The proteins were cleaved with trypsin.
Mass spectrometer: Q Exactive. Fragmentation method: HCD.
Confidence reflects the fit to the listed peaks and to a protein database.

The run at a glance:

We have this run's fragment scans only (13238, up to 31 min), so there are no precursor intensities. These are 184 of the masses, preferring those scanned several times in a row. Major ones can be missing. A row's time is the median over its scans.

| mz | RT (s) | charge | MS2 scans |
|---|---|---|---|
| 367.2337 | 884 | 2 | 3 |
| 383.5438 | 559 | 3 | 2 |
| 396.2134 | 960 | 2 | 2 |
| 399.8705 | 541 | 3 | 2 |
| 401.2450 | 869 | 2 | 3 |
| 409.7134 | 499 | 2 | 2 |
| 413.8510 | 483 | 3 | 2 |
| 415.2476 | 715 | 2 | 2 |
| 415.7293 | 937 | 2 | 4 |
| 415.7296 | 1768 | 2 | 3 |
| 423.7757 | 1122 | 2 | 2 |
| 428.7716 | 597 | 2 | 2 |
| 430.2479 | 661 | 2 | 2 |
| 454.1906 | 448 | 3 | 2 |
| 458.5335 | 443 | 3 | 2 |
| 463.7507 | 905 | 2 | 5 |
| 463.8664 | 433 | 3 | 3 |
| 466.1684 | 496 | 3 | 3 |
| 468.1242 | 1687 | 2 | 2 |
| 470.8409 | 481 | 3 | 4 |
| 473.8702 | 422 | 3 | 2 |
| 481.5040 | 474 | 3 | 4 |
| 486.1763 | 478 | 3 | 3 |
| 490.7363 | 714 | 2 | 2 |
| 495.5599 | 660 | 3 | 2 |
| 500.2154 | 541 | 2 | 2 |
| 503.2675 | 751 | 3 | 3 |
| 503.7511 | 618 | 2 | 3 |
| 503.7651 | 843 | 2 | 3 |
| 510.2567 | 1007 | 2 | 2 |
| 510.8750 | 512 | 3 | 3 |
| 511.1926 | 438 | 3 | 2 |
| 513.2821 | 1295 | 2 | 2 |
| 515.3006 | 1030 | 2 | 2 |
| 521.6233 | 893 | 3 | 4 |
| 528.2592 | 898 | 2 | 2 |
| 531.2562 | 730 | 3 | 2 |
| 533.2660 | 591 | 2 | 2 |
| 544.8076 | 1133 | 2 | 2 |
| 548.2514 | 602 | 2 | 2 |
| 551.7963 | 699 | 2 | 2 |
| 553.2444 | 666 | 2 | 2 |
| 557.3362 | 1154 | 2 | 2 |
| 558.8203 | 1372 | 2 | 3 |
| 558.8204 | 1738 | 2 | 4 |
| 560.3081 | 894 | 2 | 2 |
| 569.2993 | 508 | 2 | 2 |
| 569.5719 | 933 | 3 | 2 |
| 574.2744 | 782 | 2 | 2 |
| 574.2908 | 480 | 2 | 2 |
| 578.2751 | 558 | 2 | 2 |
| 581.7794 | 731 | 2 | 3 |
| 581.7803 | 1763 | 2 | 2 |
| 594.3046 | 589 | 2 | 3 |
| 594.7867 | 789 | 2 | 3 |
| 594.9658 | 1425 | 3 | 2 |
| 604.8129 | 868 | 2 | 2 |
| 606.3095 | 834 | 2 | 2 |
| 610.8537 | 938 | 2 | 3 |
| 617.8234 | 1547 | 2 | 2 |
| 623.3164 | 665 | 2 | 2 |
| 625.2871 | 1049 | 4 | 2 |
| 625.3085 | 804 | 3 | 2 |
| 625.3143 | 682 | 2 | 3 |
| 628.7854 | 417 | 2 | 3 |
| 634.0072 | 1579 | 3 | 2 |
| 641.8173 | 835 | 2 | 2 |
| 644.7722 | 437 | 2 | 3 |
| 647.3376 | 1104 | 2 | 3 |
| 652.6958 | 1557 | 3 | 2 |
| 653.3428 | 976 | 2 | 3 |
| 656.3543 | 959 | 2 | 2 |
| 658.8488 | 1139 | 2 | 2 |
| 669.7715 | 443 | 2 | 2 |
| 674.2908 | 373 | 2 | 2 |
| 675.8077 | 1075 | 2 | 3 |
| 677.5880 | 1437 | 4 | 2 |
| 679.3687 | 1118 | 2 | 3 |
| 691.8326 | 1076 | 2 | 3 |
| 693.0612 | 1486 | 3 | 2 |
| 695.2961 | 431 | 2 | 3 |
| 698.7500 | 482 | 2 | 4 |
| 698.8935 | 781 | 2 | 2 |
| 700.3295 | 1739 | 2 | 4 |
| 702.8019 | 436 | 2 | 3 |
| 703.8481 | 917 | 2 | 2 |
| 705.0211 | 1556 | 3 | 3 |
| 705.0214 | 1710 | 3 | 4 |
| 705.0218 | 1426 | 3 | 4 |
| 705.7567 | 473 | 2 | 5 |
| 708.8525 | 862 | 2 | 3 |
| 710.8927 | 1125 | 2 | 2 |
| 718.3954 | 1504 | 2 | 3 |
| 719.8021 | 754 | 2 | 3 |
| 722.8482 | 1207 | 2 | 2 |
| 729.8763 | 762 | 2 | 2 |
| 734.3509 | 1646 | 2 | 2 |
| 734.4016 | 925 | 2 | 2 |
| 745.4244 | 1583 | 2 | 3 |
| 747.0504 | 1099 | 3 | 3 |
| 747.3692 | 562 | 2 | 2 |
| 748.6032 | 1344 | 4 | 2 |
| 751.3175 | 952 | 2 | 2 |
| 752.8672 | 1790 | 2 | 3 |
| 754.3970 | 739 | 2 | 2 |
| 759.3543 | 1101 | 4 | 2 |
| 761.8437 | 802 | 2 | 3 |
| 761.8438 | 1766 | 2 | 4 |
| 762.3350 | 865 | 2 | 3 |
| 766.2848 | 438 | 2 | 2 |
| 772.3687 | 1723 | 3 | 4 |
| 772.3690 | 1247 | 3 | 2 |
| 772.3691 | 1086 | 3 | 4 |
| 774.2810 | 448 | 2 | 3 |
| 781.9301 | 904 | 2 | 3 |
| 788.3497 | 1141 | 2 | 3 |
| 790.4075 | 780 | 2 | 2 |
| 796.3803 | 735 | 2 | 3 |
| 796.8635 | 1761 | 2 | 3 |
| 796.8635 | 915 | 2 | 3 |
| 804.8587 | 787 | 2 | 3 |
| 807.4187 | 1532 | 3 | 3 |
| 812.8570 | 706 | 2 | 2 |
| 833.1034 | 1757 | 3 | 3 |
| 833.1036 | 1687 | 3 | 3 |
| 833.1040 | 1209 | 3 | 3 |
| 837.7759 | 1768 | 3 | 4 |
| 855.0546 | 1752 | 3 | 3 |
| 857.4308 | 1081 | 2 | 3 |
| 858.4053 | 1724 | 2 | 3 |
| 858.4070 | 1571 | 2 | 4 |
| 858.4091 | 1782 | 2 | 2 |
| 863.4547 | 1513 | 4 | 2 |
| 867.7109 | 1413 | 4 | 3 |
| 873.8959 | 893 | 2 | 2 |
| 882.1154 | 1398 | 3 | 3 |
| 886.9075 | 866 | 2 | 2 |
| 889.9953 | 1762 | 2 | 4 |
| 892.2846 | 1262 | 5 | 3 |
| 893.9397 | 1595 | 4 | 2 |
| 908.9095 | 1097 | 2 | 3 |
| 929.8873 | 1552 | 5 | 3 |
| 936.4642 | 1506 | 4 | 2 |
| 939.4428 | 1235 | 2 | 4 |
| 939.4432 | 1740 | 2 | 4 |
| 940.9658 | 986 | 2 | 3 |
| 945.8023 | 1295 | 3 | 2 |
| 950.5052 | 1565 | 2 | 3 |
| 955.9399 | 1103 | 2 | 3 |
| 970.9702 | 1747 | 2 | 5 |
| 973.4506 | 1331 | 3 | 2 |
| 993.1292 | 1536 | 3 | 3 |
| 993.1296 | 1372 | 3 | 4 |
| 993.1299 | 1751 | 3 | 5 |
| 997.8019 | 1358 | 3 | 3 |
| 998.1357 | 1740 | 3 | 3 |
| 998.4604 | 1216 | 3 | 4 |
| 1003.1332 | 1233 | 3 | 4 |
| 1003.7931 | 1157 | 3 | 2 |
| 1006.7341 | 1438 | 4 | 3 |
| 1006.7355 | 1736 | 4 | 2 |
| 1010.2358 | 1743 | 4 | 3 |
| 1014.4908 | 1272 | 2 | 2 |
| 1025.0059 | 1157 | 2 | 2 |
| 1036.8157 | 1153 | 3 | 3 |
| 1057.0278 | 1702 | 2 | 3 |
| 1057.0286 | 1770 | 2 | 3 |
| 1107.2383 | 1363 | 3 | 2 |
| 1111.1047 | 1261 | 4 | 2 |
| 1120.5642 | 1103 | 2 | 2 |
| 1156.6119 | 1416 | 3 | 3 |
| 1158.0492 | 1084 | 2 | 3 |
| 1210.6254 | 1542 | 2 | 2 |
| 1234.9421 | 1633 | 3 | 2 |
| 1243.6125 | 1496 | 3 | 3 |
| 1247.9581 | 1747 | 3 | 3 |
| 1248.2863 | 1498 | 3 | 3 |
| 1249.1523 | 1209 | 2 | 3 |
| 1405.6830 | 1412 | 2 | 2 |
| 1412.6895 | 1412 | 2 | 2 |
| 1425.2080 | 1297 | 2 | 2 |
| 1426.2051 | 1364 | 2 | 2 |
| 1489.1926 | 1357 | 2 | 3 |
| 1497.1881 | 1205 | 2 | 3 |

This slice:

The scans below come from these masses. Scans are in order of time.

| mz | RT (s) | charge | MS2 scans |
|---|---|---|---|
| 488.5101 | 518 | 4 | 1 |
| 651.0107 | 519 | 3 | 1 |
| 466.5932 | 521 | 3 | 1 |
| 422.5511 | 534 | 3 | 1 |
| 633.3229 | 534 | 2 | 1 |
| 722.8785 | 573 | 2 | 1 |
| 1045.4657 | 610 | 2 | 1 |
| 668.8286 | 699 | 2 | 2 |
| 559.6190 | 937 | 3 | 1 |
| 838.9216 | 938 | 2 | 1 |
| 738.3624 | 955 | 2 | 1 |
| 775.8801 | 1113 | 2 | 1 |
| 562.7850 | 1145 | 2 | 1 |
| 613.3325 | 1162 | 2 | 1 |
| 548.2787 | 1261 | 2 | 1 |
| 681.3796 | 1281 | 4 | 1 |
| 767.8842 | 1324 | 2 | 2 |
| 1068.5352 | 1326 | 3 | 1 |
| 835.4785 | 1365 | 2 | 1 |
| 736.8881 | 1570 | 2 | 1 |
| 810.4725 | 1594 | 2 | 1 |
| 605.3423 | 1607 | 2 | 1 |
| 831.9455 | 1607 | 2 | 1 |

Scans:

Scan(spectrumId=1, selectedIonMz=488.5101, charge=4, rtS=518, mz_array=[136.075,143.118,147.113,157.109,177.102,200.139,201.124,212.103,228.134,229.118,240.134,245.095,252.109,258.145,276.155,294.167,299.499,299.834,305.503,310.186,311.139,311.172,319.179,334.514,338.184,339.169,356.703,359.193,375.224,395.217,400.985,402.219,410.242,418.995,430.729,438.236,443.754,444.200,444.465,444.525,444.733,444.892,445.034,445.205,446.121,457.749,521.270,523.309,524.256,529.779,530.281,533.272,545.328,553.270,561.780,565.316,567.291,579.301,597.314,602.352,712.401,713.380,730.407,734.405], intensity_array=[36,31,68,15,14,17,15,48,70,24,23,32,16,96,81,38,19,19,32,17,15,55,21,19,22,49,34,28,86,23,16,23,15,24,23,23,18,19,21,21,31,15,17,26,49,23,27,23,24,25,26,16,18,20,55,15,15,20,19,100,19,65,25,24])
Peptide call: RHTKPNPM(ox)SGVQGGIVEK (0.99)
Assigned peaks: 147.113 y1, 200.139 internal VQ-CO, 201.124 internal VE-CO, 212.103 internal PN, 228.134 internal VQ, 229.118 internal VE, 245.095 internal PM(ox), 258.145 y2-H2O, 276.155 y2, 294.167 b2, 356.703 y7-H2O²⁺, 359.193 b6-NH3²⁺, 375.224 y3, 395.217 b3, 443.754 y9²⁺, 523.309 b4, 524.256 b9-H2O²⁺, 533.272 b9²⁺, 545.328 y5, 561.780 b10²⁺, 602.352 y6, 712.401 y7-H2O, 713.380 y7-NH3, 730.407 y7, 734.405 b6

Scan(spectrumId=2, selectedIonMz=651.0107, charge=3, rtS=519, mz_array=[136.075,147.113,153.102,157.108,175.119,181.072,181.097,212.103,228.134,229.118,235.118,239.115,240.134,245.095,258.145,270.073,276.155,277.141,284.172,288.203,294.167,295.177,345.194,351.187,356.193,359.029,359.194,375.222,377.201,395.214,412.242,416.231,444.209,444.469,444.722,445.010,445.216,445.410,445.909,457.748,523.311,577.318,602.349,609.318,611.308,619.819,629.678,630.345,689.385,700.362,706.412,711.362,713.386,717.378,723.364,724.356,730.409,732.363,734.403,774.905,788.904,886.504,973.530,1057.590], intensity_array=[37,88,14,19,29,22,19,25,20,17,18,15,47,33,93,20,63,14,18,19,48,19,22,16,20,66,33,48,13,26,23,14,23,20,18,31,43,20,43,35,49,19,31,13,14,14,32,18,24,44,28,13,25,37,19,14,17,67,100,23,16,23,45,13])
Same neutral mass as scan 1, in a different charge state and at about the same time. Recurring here: that scan's b3, b4, b6, y1, y2, y3, y6 and y7.
Peptide call: RHTKPNPM(ox)SGVQGGIVEK (0.99)
Assigned peaks: 147.113 y1, 212.103 internal PN, 228.134 internal VQ, 229.118 internal VE, 239.115 internal HT, 245.095 internal PM(ox), 258.145 y2-H2O, 276.155 y2, 277.141 b2-NH3, 294.167 b2, 356.193 internal QGGI, 359.194 b6-NH3²⁺, 375.222 y3, 377.201 b3-H2O, 395.214 b3, 416.231 b7²⁺, 523.311 b4, 577.318 y12-CH4SO²⁺, 602.349 y6, 609.318 y12²⁺, 611.308 b11²⁺, 629.678 p-CH4SO³⁺, 706.412 a6, 713.386 y7-NH3, 717.378 b6-NH3, 723.364 b14-H2O²⁺, 730.409 y7, 732.363 b14²⁺, 734.403 b6, 788.904 b15²⁺, 886.504 y9, 973.530 y10

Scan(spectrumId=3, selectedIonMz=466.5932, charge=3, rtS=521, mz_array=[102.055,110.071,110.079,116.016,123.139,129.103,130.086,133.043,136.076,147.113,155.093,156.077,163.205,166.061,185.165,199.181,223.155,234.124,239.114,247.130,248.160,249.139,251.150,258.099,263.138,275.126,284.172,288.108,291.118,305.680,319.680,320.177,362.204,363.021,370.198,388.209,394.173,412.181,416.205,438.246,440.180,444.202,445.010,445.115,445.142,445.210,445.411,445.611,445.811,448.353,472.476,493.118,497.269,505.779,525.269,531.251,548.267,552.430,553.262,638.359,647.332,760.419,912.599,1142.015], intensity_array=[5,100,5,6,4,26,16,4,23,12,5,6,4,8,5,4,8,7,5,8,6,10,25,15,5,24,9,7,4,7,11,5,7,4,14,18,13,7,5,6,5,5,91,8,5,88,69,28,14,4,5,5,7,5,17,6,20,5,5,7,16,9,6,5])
Peptide call: IHHHLLVGENTK (0.99)
Assigned peaks: 102.055 immonium E, 110.071 immonium H, 129.103 y1-H2O, 130.086 y1-NH3, 147.113 y1, 223.155 a2, 248.160 y2, 251.150 b2, 263.138 b4²⁺, 319.680 b5²⁺, 362.204 y3, 370.198 b3-H2O, 388.209 b3, 412.181 internal HHH, 497.269 y9-NH3²⁺, 505.779 y9²⁺, 525.269 b4, 548.267 y5, 638.359 b5, 647.332 y6, 760.419 y7

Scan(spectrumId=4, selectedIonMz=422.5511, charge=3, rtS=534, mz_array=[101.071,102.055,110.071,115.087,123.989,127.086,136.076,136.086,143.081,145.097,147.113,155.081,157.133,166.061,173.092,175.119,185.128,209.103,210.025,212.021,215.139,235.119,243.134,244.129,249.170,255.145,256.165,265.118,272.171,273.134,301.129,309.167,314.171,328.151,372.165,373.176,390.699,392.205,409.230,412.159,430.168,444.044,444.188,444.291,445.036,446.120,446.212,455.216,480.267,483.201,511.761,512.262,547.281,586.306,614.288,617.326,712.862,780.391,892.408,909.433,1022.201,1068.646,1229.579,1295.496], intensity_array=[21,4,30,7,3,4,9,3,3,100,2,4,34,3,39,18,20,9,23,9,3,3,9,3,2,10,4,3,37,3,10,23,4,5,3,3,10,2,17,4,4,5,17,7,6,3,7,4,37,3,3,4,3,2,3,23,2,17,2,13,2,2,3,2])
Peptide call: TAALEYHAHPR (0.99)
Assigned peaks: 102.055 immonium E, 110.071 immonium H, 115.087 internal AA-CO, 136.076 immonium Y, 143.081 internal AA, 145.097 a2, 155.081 b2-H2O, 157.133 internal AL-CO, 173.092 b2, 175.119 y1, 185.128 internal AL, 209.103 internal HA, 215.139 internal LE-CO, 235.119 internal HP, 243.134 internal LE, 244.129 b3, 255.145 y2-NH3, 256.165 internal AAL, 272.171 y2, 273.134 internal YH-CO, 301.129 internal YH, 309.167 y5²⁺, 314.171 internal ALE, 372.165 internal YHA, 390.699 y6²⁺, 392.205 y3-NH3, 409.230 y3, 412.159 internal EYH-H2O, 430.168 internal EYH, 446.212 y7-H2O²⁺, 455.216 y7²⁺, 480.267 y4, 511.761 y8²⁺, 547.281 y9²⁺, 617.326 y5, 780.391 y6, 892.408 y7-NH3, 909.433 y7

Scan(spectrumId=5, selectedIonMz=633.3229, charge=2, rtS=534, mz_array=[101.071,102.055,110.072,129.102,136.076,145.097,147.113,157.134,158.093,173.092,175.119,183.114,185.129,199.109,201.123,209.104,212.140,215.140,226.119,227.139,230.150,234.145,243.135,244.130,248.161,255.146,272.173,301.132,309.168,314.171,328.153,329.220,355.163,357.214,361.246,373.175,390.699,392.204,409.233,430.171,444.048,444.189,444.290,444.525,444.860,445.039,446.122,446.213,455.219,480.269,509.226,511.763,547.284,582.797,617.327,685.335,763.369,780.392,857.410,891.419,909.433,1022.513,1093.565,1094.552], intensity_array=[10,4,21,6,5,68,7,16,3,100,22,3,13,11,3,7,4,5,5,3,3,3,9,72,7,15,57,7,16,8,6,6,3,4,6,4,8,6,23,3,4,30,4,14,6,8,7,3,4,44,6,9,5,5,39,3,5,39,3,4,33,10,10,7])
Same neutral mass as scan 4, in a different charge state and at about the same time. Shared peaks include that scan's y5, y5²⁺, y6, y6²⁺, y7, y7²⁺, y8²⁺ and y9²⁺.
Peptide call: TAALEYHAHPR (0.99)
Assigned peaks: 102.055 immonium E, 110.072 immonium H, 136.076 immonium Y, 145.097 a2, 157.134 internal AL-CO, 158.093 y1-NH3, 173.092 b2, 175.119 y1, 185.129 internal AL, 209.104 internal HA, 215.140 internal LE-CO, 226.119 b3-H2O, 243.135 internal LE, 244.130 b3, 255.146 y2-NH3, 272.173 y2, 301.132 internal YH, 309.168 y5²⁺, 314.171 internal ALE, 329.220 a4, 357.214 b4, 390.699 y6²⁺, 392.204 y3-NH3, 409.233 y3, 430.171 internal EYH, 446.213 y7-H2O²⁺, 455.219 y7²⁺, 480.269 y4, 509.226 internal YHAH, 511.763 y8²⁺, 547.284 y9²⁺, 582.797 y10²⁺, 617.327 y5, 763.369 y6-NH3, 780.392 y6, 857.410 b8, 891.419 y7-H2O, 909.433 y7, 1022.513 y8, 1093.565 y9

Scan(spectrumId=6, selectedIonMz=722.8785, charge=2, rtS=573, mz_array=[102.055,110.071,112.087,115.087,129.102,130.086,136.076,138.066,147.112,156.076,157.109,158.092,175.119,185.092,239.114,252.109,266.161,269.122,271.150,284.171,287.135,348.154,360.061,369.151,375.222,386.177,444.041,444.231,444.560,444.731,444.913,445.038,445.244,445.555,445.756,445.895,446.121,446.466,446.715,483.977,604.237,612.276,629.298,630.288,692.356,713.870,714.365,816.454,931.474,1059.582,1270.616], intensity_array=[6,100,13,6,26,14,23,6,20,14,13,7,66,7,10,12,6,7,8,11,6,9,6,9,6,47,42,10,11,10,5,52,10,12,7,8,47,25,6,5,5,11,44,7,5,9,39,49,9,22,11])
Peptide call: RNDKDGIAATVER (0.90)
Assigned peaks: 102.055 immonium E, 112.087 immonium R-NH3, 157.109 y1-H2O, 158.092 y1-NH3, 175.119 y1, 271.150 b2, 287.135 y2-NH3, 369.151 b3-NH3, 386.177 b3, 612.276 b5-NH3, 629.298 b5, 713.870 p-H2O²⁺, 714.365 p-NH3²⁺, 816.454 y8, 931.474 y9, 1059.582 y10

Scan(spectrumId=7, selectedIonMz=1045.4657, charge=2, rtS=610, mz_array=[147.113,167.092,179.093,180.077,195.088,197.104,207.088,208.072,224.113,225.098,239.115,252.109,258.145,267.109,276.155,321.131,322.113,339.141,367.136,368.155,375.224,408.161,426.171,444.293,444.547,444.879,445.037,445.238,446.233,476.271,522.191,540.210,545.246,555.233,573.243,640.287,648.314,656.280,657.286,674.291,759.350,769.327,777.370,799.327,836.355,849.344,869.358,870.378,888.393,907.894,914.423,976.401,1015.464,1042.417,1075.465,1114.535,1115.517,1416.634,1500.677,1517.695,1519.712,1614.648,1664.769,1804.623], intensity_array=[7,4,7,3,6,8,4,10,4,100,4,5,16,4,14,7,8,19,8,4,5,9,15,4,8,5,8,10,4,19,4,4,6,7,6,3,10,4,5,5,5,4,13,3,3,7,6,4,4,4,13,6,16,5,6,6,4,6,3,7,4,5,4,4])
Peptide call: SHNSFTC(pam)QVTHEGDTVEK (0.75) or something unlisted (0.25)
Assigned peaks: 147.113 y1, 197.104 a2, 207.088 b2-H2O, 224.113 internal HN-CO, 225.098 b2, 239.115 internal TH, 252.109 internal HN, 258.145 y2-H2O, 267.109 internal HE, 276.155 y2, 321.131 b3-H2O, 322.113 b3-NH3, 339.141 b3, 368.155 internal THE, 375.224 y3, 408.161 b4-H2O, 426.171 b4, 476.271 y4, 545.246 a5, 555.233 b5-H2O, 573.243 b5, 648.314 y6, 656.280 b6-H2O, 657.286 b11²⁺, 674.291 b6, 759.350 y13²⁺, 777.370 y7, 799.327 b14-NH3²⁺, 849.344 b15-H2O²⁺, 907.894 b16²⁺, 914.423 y8, 976.401 b8, 1015.464 y9, 1075.465 b9, 1114.535 y10, 1416.634 y12, 1500.677 y13-NH3, 1517.695 y13, 1614.648 b14, 1664.769 y14

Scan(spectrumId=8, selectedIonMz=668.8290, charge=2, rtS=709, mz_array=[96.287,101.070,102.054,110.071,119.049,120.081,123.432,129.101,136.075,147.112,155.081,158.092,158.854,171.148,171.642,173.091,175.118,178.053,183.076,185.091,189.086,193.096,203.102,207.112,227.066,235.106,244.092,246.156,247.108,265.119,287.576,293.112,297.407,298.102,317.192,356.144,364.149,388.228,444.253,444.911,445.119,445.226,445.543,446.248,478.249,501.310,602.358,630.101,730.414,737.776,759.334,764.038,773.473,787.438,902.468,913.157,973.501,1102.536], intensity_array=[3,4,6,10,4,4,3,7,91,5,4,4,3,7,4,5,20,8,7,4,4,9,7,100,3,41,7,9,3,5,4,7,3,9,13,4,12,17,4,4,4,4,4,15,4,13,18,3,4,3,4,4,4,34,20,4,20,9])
Peptide call: AYEADGQTLAAAR (0.99)
Assigned peaks: 101.070 immonium Q, 102.054 immonium E, 136.075 immonium Y, 158.092 y1-NH3, 175.118 y1, 207.112 a2, 235.106 b2, 244.092 internal ADG, 246.156 y2, 265.119 internal YE-CO, 293.112 internal YE, 317.192 y3, 364.149 b3, 388.228 y4, 478.249 y10-H2O²⁺, 501.310 y5, 602.358 y6, 730.414 y7, 787.438 y8, 902.468 y9, 973.501 y10, 1102.536 y11

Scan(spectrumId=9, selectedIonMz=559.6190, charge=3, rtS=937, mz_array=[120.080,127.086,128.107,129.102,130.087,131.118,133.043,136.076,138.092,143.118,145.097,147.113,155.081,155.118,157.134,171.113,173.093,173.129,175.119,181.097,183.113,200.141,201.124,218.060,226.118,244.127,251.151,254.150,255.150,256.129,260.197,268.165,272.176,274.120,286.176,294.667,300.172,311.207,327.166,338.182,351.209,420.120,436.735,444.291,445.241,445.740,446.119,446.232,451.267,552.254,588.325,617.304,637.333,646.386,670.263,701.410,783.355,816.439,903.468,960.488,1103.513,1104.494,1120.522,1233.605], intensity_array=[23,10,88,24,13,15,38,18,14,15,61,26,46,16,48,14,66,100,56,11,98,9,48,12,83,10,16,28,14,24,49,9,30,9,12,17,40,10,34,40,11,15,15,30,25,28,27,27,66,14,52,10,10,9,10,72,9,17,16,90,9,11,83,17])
Peptide call: VTATAIC(cam)GSDLHLYR (0.99)
Assigned peaks: 133.043 immonium C(cam), 136.076 immonium Y, 145.097 internal TA-CO, 155.081 internal TA-H2O, 173.093 internal TA, 173.129 a2, 175.119 y1, 183.113 b2-H2O, 201.124 b2, 218.060 internal C(cam)G, 226.118 internal ATA-H2O, 244.127 internal ATA, 251.151 internal LH, 254.150 b3-H2O, 268.165 internal TAI-H2O, 274.120 internal IC(cam), 286.176 internal TAI, 294.667 y4²⁺, 338.182 y2, 351.209 y5²⁺, 420.120 internal C(cam)GSD, 451.267 y3, 552.254 y9-NH3²⁺, 588.325 y4, 617.304 y10²⁺, 701.410 y5, 816.439 y6, 903.468 y7, 960.488 y8, 1120.522 y9, 1233.605 y10

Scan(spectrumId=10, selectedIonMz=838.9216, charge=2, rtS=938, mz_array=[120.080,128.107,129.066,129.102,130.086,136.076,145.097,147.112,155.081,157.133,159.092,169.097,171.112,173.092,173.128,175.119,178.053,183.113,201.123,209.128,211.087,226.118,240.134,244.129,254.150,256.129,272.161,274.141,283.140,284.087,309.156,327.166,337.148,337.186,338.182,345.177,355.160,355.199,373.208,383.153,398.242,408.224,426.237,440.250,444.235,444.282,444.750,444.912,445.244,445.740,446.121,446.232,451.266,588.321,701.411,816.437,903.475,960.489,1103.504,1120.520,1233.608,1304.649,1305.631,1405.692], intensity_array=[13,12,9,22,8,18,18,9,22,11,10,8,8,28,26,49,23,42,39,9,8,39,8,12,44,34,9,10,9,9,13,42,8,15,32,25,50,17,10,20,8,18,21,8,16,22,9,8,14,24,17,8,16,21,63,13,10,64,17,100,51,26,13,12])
The same neutral mass as scan 9, at another charge and at about the same time. Shared peaks include scan 9's y3, y4, y5, y6, y7, y8, y9 and y10.
Peptide call: VTATAIC(cam)GSDLHLYR (0.99)
Assigned peaks: 136.076 immonium Y, 145.097 internal TA-CO, 155.081 internal TA-H2O, 173.092 internal TA, 173.128 a2, 175.119 y1, 183.113 b2-H2O, 201.123 b2, 226.118 internal ATA-H2O, 244.129 internal ATA, 254.150 b3-H2O, 256.129 internal TAT-H2O, 272.161 b3, 274.141 internal TAT, 338.182 y2, 345.177 internal TATA, 355.199 b4-H2O, 373.208 b4, 426.237 b5-H2O, 451.266 y3, 588.321 y4, 701.411 y5, 816.437 y6, 903.475 y7, 960.489 y8, 1103.504 y9-NH3, 1120.520 y9, 1233.608 y10, 1304.649 y11, 1405.692 y12

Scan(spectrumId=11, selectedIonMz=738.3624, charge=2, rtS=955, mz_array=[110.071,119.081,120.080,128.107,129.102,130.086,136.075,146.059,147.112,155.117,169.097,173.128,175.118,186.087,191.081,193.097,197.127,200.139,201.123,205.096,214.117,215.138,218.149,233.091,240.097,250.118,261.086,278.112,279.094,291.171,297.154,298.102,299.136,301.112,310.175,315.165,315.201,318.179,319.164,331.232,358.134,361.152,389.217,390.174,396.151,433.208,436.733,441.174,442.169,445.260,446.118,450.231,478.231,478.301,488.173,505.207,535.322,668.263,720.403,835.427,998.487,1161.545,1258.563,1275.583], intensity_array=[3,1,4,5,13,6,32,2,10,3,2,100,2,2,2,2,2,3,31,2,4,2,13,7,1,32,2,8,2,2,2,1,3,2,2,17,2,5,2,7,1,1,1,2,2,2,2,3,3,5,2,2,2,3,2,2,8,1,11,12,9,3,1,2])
Peptide call: TVNYYDGQGFIAK (0.99)
Assigned peaks: 120.080 immonium F, 129.102 y1-H2O, 130.086 y1-NH3, 136.075 immonium Y, 147.112 y1, 173.128 a2, 186.087 internal GQ, 200.139 y2-H2O, 201.123 b2, 205.096 internal GF, 214.117 internal VN, 218.149 y2, 250.118 internal NY-CO, 278.112 internal NY, 279.094 internal YD, 297.154 b3-H2O, 301.112 internal DGQ, 315.165 b3, 318.179 internal GFI, 331.232 y3, 358.134 internal DGQG, 389.217 internal GFIA, 390.174 internal GQGF, 441.174 internal NYY, 450.231 a4, 478.231 b4, 478.301 y4, 535.322 y5, 720.403 y7, 835.427 y8, 998.487 y9, 1161.545 y10, 1258.563 b11, 1275.583 y11

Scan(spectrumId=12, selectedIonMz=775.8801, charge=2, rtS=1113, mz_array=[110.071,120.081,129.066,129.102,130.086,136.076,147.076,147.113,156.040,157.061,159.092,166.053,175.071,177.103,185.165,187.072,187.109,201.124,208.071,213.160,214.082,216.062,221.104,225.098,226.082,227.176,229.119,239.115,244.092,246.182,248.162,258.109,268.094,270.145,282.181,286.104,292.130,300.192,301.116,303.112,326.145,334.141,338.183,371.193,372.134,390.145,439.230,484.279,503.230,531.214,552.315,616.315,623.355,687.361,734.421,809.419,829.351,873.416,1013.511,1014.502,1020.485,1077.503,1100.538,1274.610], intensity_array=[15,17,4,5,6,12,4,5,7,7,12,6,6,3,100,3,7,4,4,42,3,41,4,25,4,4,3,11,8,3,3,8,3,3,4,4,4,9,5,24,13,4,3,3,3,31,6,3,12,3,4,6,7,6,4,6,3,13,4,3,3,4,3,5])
Peptide call: no confident match

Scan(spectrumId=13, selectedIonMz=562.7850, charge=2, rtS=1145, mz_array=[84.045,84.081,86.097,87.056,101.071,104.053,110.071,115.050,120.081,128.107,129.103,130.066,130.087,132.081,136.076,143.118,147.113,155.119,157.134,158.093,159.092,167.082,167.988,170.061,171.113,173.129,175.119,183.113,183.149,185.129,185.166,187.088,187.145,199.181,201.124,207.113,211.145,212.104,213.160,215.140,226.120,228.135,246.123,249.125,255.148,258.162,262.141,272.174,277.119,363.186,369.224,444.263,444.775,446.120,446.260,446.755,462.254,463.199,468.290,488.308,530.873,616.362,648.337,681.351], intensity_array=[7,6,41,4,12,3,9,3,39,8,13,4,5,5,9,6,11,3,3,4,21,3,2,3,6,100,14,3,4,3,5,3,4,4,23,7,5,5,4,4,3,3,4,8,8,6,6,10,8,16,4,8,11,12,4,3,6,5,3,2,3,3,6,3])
Peptide call: TVFEWVTDK (0.99)
Assigned peaks: 84.045 immonium E-H2O, 84.081 immonium K-NH3, 120.081 immonium F, 129.103 y1-H2O, 130.087 y1-NH3, 147.113 y1, 159.092 immonium W, 173.129 a2, 183.113 b2-H2O, 201.124 b2, 249.125 internal FE-CO, 262.141 y2, 277.119 internal FE, 363.186 y3, 462.254 y4, 463.199 internal FEW, 648.337 y5

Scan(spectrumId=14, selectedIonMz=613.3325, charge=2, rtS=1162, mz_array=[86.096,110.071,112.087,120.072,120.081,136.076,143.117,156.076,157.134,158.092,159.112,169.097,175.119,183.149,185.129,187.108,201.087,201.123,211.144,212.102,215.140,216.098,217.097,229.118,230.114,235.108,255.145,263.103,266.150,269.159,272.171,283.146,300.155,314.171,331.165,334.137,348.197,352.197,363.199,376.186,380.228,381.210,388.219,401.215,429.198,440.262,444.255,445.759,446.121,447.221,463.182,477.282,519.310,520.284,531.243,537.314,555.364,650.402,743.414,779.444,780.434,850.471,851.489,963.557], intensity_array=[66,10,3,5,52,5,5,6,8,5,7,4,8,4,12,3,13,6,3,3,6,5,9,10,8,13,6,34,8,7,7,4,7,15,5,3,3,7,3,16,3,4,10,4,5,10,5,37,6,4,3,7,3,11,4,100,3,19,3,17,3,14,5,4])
Peptide call: FDLAEIPPAPR (0.99)
Assigned peaks: 86.096 immonium L/I, 112.087 immonium R-NH3, 120.081 immonium F, 157.134 internal LA-CO, 158.092 y1-NH3, 169.097 internal PA, 175.119 y1, 183.149 internal IP-CO, 185.129 internal LA, 201.087 internal AE, 201.123 internal DL-CO, 211.144 internal IP, 229.118 internal DL, 235.108 a2, 255.145 y2-NH3, 263.103 b2, 266.150 internal PPA, 269.159 y5²⁺, 272.171 y2, 300.155 internal DLA, 314.171 internal LAE, 348.197 a3, 376.186 b3, 429.198 internal DLAE, 440.262 y4, 447.221 b4, 520.284 y5-NH3, 537.314 y5, 650.402 y6, 779.444 y7, 850.471 y8, 963.557 y9

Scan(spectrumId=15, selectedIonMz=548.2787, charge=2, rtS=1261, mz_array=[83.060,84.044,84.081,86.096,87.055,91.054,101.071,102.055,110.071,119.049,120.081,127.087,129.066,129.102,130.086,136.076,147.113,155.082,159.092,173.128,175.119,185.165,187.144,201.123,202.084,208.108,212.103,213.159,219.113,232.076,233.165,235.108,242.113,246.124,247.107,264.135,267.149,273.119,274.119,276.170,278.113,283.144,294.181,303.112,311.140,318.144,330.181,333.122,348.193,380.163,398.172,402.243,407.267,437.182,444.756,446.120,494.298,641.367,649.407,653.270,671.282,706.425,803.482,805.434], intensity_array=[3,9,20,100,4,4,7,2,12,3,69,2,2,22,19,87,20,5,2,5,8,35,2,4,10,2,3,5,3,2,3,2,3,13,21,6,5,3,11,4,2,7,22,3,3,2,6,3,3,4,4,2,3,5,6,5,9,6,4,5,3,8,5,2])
Peptide call: QYYFSLFK (0.99)
Assigned peaks: 84.044 immonium Q-NH3, 84.081 immonium K-NH3, 86.096 immonium L/I, 101.071 a1, 120.081 immonium F, 129.102 y1-H2O, 130.086 y1-NH3, 136.076 immonium Y, 147.113 y1, 173.128 internal SL-CO, 201.123 internal SL, 235.108 internal FS, 264.135 a2, 274.119 b2-H2O, 276.170 y2-H2O, 283.144 internal YF-CO, 294.181 y2, 311.140 internal YF, 330.181 internal FSL-H2O, 348.193 internal FSL, 380.163 internal YFS-H2O, 398.172 internal YFS, 407.267 y3, 437.182 b3-H2O, 494.298 y4, 641.367 y5, 671.282 b5-H2O

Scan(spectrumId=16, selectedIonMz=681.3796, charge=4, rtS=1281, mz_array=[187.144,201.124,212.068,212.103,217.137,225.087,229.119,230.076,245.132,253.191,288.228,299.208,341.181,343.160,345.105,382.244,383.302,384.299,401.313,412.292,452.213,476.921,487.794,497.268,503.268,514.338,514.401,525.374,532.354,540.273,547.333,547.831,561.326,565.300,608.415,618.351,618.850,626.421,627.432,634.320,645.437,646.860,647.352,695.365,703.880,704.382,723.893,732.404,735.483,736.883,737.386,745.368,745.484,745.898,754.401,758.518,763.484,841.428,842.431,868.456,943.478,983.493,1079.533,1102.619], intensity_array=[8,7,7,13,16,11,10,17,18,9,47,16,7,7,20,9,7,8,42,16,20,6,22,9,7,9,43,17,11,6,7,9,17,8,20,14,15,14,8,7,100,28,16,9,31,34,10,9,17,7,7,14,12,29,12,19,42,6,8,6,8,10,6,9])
Peptide call: unidentified

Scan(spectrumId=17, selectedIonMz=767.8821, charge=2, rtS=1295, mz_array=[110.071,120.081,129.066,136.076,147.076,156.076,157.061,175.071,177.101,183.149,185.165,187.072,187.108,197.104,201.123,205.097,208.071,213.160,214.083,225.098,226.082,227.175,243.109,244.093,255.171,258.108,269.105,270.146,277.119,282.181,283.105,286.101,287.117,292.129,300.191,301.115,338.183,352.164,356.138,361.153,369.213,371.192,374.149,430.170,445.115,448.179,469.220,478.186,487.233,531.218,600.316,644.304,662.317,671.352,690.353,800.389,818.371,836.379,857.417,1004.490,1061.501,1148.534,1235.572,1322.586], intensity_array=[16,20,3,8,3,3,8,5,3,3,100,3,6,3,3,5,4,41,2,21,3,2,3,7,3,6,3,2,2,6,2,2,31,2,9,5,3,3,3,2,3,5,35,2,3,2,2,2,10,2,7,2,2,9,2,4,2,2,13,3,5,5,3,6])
Peptide call: no reliable match

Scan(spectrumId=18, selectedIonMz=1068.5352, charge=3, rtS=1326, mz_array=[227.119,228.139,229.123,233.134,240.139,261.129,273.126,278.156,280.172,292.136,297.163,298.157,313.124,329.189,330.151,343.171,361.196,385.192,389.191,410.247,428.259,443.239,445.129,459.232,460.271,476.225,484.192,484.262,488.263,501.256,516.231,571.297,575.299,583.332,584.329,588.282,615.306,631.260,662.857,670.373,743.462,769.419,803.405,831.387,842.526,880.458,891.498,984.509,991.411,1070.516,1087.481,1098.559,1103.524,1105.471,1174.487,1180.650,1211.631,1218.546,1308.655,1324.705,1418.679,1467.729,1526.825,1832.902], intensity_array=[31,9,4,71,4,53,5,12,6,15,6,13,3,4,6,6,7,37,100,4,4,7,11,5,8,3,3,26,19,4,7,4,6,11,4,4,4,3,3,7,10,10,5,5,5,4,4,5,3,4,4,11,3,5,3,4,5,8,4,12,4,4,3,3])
Peptide call: no reliable match

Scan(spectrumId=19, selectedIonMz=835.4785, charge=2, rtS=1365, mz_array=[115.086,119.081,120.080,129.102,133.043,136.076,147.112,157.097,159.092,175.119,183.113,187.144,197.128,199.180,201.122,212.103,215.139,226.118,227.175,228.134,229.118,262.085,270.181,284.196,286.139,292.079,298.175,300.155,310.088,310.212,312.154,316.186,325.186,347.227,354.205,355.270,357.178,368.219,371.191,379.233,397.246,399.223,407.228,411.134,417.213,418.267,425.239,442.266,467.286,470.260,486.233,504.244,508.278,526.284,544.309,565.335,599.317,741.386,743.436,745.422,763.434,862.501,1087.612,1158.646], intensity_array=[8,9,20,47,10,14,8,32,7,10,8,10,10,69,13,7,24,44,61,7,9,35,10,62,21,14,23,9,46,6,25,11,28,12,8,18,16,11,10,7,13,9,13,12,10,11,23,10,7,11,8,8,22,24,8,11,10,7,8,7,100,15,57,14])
Peptide call: LLGVEAPQVPTFASLK (0.99)
Assigned peaks: 120.080 immonium F, 129.102 y1-H2O, 147.112 y1, 199.180 a2, 227.175 b2, 270.181 internal LGV, 284.196 b3, 286.139 internal GVE, 298.175 internal VPT, 300.155 internal VEA, 325.186 internal PQV, 347.227 y3, 357.178 internal GVEA, 399.223 internal LGVE, 417.213 internal PTFA, 418.267 y4, 504.244 internal PTFAS, 544.309 y10²⁺, 565.335 y5, 745.422 y7-H2O, 763.434 y7, 862.501 y8, 1087.612 y10, 1158.646 y11

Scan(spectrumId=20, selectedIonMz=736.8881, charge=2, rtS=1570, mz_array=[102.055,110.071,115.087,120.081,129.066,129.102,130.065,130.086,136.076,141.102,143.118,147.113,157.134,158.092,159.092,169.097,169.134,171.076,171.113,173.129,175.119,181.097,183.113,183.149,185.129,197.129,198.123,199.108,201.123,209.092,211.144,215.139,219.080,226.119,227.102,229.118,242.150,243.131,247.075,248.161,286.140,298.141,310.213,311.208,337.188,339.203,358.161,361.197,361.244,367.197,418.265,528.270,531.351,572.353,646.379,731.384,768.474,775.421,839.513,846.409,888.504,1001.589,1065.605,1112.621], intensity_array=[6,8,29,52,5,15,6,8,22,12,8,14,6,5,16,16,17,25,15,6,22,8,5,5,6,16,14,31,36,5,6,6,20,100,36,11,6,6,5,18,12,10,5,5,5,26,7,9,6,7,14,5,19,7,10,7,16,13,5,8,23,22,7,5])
Peptide call: DMPQILEDLGLTK (0.99)
Assigned peaks: 102.055 immonium E, 129.102 y1-H2O, 130.086 y1-NH3, 147.113 y1, 219.080 a2, 247.075 b2, 248.161 y2, 361.244 y3, 418.265 y4, 531.351 y5, 646.379 y6, 775.421 y7, 888.504 y8, 1001.589 y9, 1112.621 y10-NH3

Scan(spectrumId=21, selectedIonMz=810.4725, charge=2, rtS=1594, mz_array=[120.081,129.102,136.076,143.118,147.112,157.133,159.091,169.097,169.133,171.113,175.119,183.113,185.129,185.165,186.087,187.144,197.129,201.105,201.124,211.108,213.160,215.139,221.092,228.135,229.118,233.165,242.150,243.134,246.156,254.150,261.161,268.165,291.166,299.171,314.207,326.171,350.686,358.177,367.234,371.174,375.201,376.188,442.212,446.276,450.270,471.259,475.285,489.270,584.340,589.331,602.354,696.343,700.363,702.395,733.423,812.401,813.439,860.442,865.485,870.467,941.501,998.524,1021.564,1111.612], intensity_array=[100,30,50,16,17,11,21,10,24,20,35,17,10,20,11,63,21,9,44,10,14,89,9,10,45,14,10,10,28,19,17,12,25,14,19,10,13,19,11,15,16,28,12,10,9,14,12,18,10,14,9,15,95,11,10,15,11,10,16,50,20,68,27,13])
Peptide call: TLVATLGVYLNALSGK (0.99)
Assigned peaks: 129.102 y1-H2O, 136.076 immonium Y, 147.112 y1, 187.144 a2, 197.129 b2-H2O, 215.139 b2, 291.166 y3, 299.171 internal LNA, 314.207 b3, 367.234 b4-H2O, 475.285 y5, 589.331 y6, 865.485 y8, 1021.564 y10

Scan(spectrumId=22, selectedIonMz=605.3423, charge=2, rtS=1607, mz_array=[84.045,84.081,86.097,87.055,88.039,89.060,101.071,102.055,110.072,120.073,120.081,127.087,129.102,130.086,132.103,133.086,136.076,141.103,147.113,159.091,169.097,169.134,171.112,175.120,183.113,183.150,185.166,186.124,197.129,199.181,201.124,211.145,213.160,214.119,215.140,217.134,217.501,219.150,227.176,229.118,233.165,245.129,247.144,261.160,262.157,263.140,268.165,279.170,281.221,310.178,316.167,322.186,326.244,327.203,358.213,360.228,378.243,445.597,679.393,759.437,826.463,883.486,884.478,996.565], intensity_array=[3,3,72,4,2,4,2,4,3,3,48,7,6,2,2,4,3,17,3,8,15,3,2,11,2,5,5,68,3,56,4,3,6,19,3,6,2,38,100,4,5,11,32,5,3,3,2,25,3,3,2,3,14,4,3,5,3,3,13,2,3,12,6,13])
Peptide call: NVLGFPFIFR (0.75) or something unlisted (0.25)
Assigned peaks: 86.097 immonium L/I, 87.055 a1, 120.081 immonium F, 175.120 y1, 186.124 a2, 214.119 b2, 310.178 b3-NH3, 322.186 y2, 327.203 b3, 358.213 internal PFI, 679.393 y5, 826.463 y6, 883.486 y7, 996.565 y8

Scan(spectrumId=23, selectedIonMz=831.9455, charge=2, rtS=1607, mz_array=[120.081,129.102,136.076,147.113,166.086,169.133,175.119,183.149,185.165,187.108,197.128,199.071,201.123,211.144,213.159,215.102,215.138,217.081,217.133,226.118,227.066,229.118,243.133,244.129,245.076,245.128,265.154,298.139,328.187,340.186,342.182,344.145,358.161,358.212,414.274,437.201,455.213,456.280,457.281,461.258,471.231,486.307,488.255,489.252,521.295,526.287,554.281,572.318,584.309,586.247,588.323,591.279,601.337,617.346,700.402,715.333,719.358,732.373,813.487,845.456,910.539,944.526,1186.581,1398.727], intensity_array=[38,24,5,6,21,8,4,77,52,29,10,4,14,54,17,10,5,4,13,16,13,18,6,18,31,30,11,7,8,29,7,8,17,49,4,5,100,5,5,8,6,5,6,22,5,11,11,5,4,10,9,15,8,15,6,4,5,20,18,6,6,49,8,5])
Peptide call: VIDKPFLMPIEDVF (0.99)
Assigned peaks: 120.081 immonium F, 166.086 y1, 185.165 a2, 213.159 b2, 265.154 y2, 328.187 b3, 340.186 internal PIE, 342.182 internal LMP, 344.145 internal EDV, 358.161 internal IED, 358.212 internal PFL, 455.213 internal PIED, 456.280 b4, 486.307 internal KPFL, 489.252 internal PFLM, 521.295 b9²⁺, 554.281 internal PIEDV, 700.402 b6, 719.358 y6, 813.487 b7, 944.526 b8, 1398.727 b12

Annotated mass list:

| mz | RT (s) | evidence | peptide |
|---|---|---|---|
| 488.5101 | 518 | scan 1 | RHTKPNPM(ox)SGVQGGIVEK |
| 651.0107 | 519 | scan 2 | RHTKPNPM(ox)SGVQGGIVEK |
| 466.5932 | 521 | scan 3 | IHHHLLVGENTK |
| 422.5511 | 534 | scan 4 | TAALEYHAHPR |
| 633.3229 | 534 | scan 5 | TAALEYHAHPR |
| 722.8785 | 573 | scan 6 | RNDKDGIAATVER |
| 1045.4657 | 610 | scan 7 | SHNSFTC(pam)QVTHEGDTVEK (uncertain) |
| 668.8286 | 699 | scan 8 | AYEADGQTLAAAR |
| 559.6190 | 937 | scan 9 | VTATAIC(cam)GSDLHLYR |
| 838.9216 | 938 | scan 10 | VTATAIC(cam)GSDLHLYR |
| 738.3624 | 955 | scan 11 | TVNYYDGQGFIAK |
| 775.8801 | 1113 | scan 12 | unlabelled |
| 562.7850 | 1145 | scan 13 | TVFEWVTDK |
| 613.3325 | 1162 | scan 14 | FDLAEIPPAPR |
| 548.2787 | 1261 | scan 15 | QYYFSLFK |
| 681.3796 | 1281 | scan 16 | unlabelled |
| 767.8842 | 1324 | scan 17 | unlabelled |
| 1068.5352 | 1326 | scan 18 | unlabelled |
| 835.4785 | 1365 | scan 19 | LLGVEAPQVPTFASLK |
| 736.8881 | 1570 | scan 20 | DMPQILEDLGLTK |
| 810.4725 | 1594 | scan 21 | TLVATLGVYLNALSGK |
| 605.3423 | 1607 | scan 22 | NVLGFPFIFR (uncertain) |
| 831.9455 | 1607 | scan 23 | VIDKPFLMPIEDVF |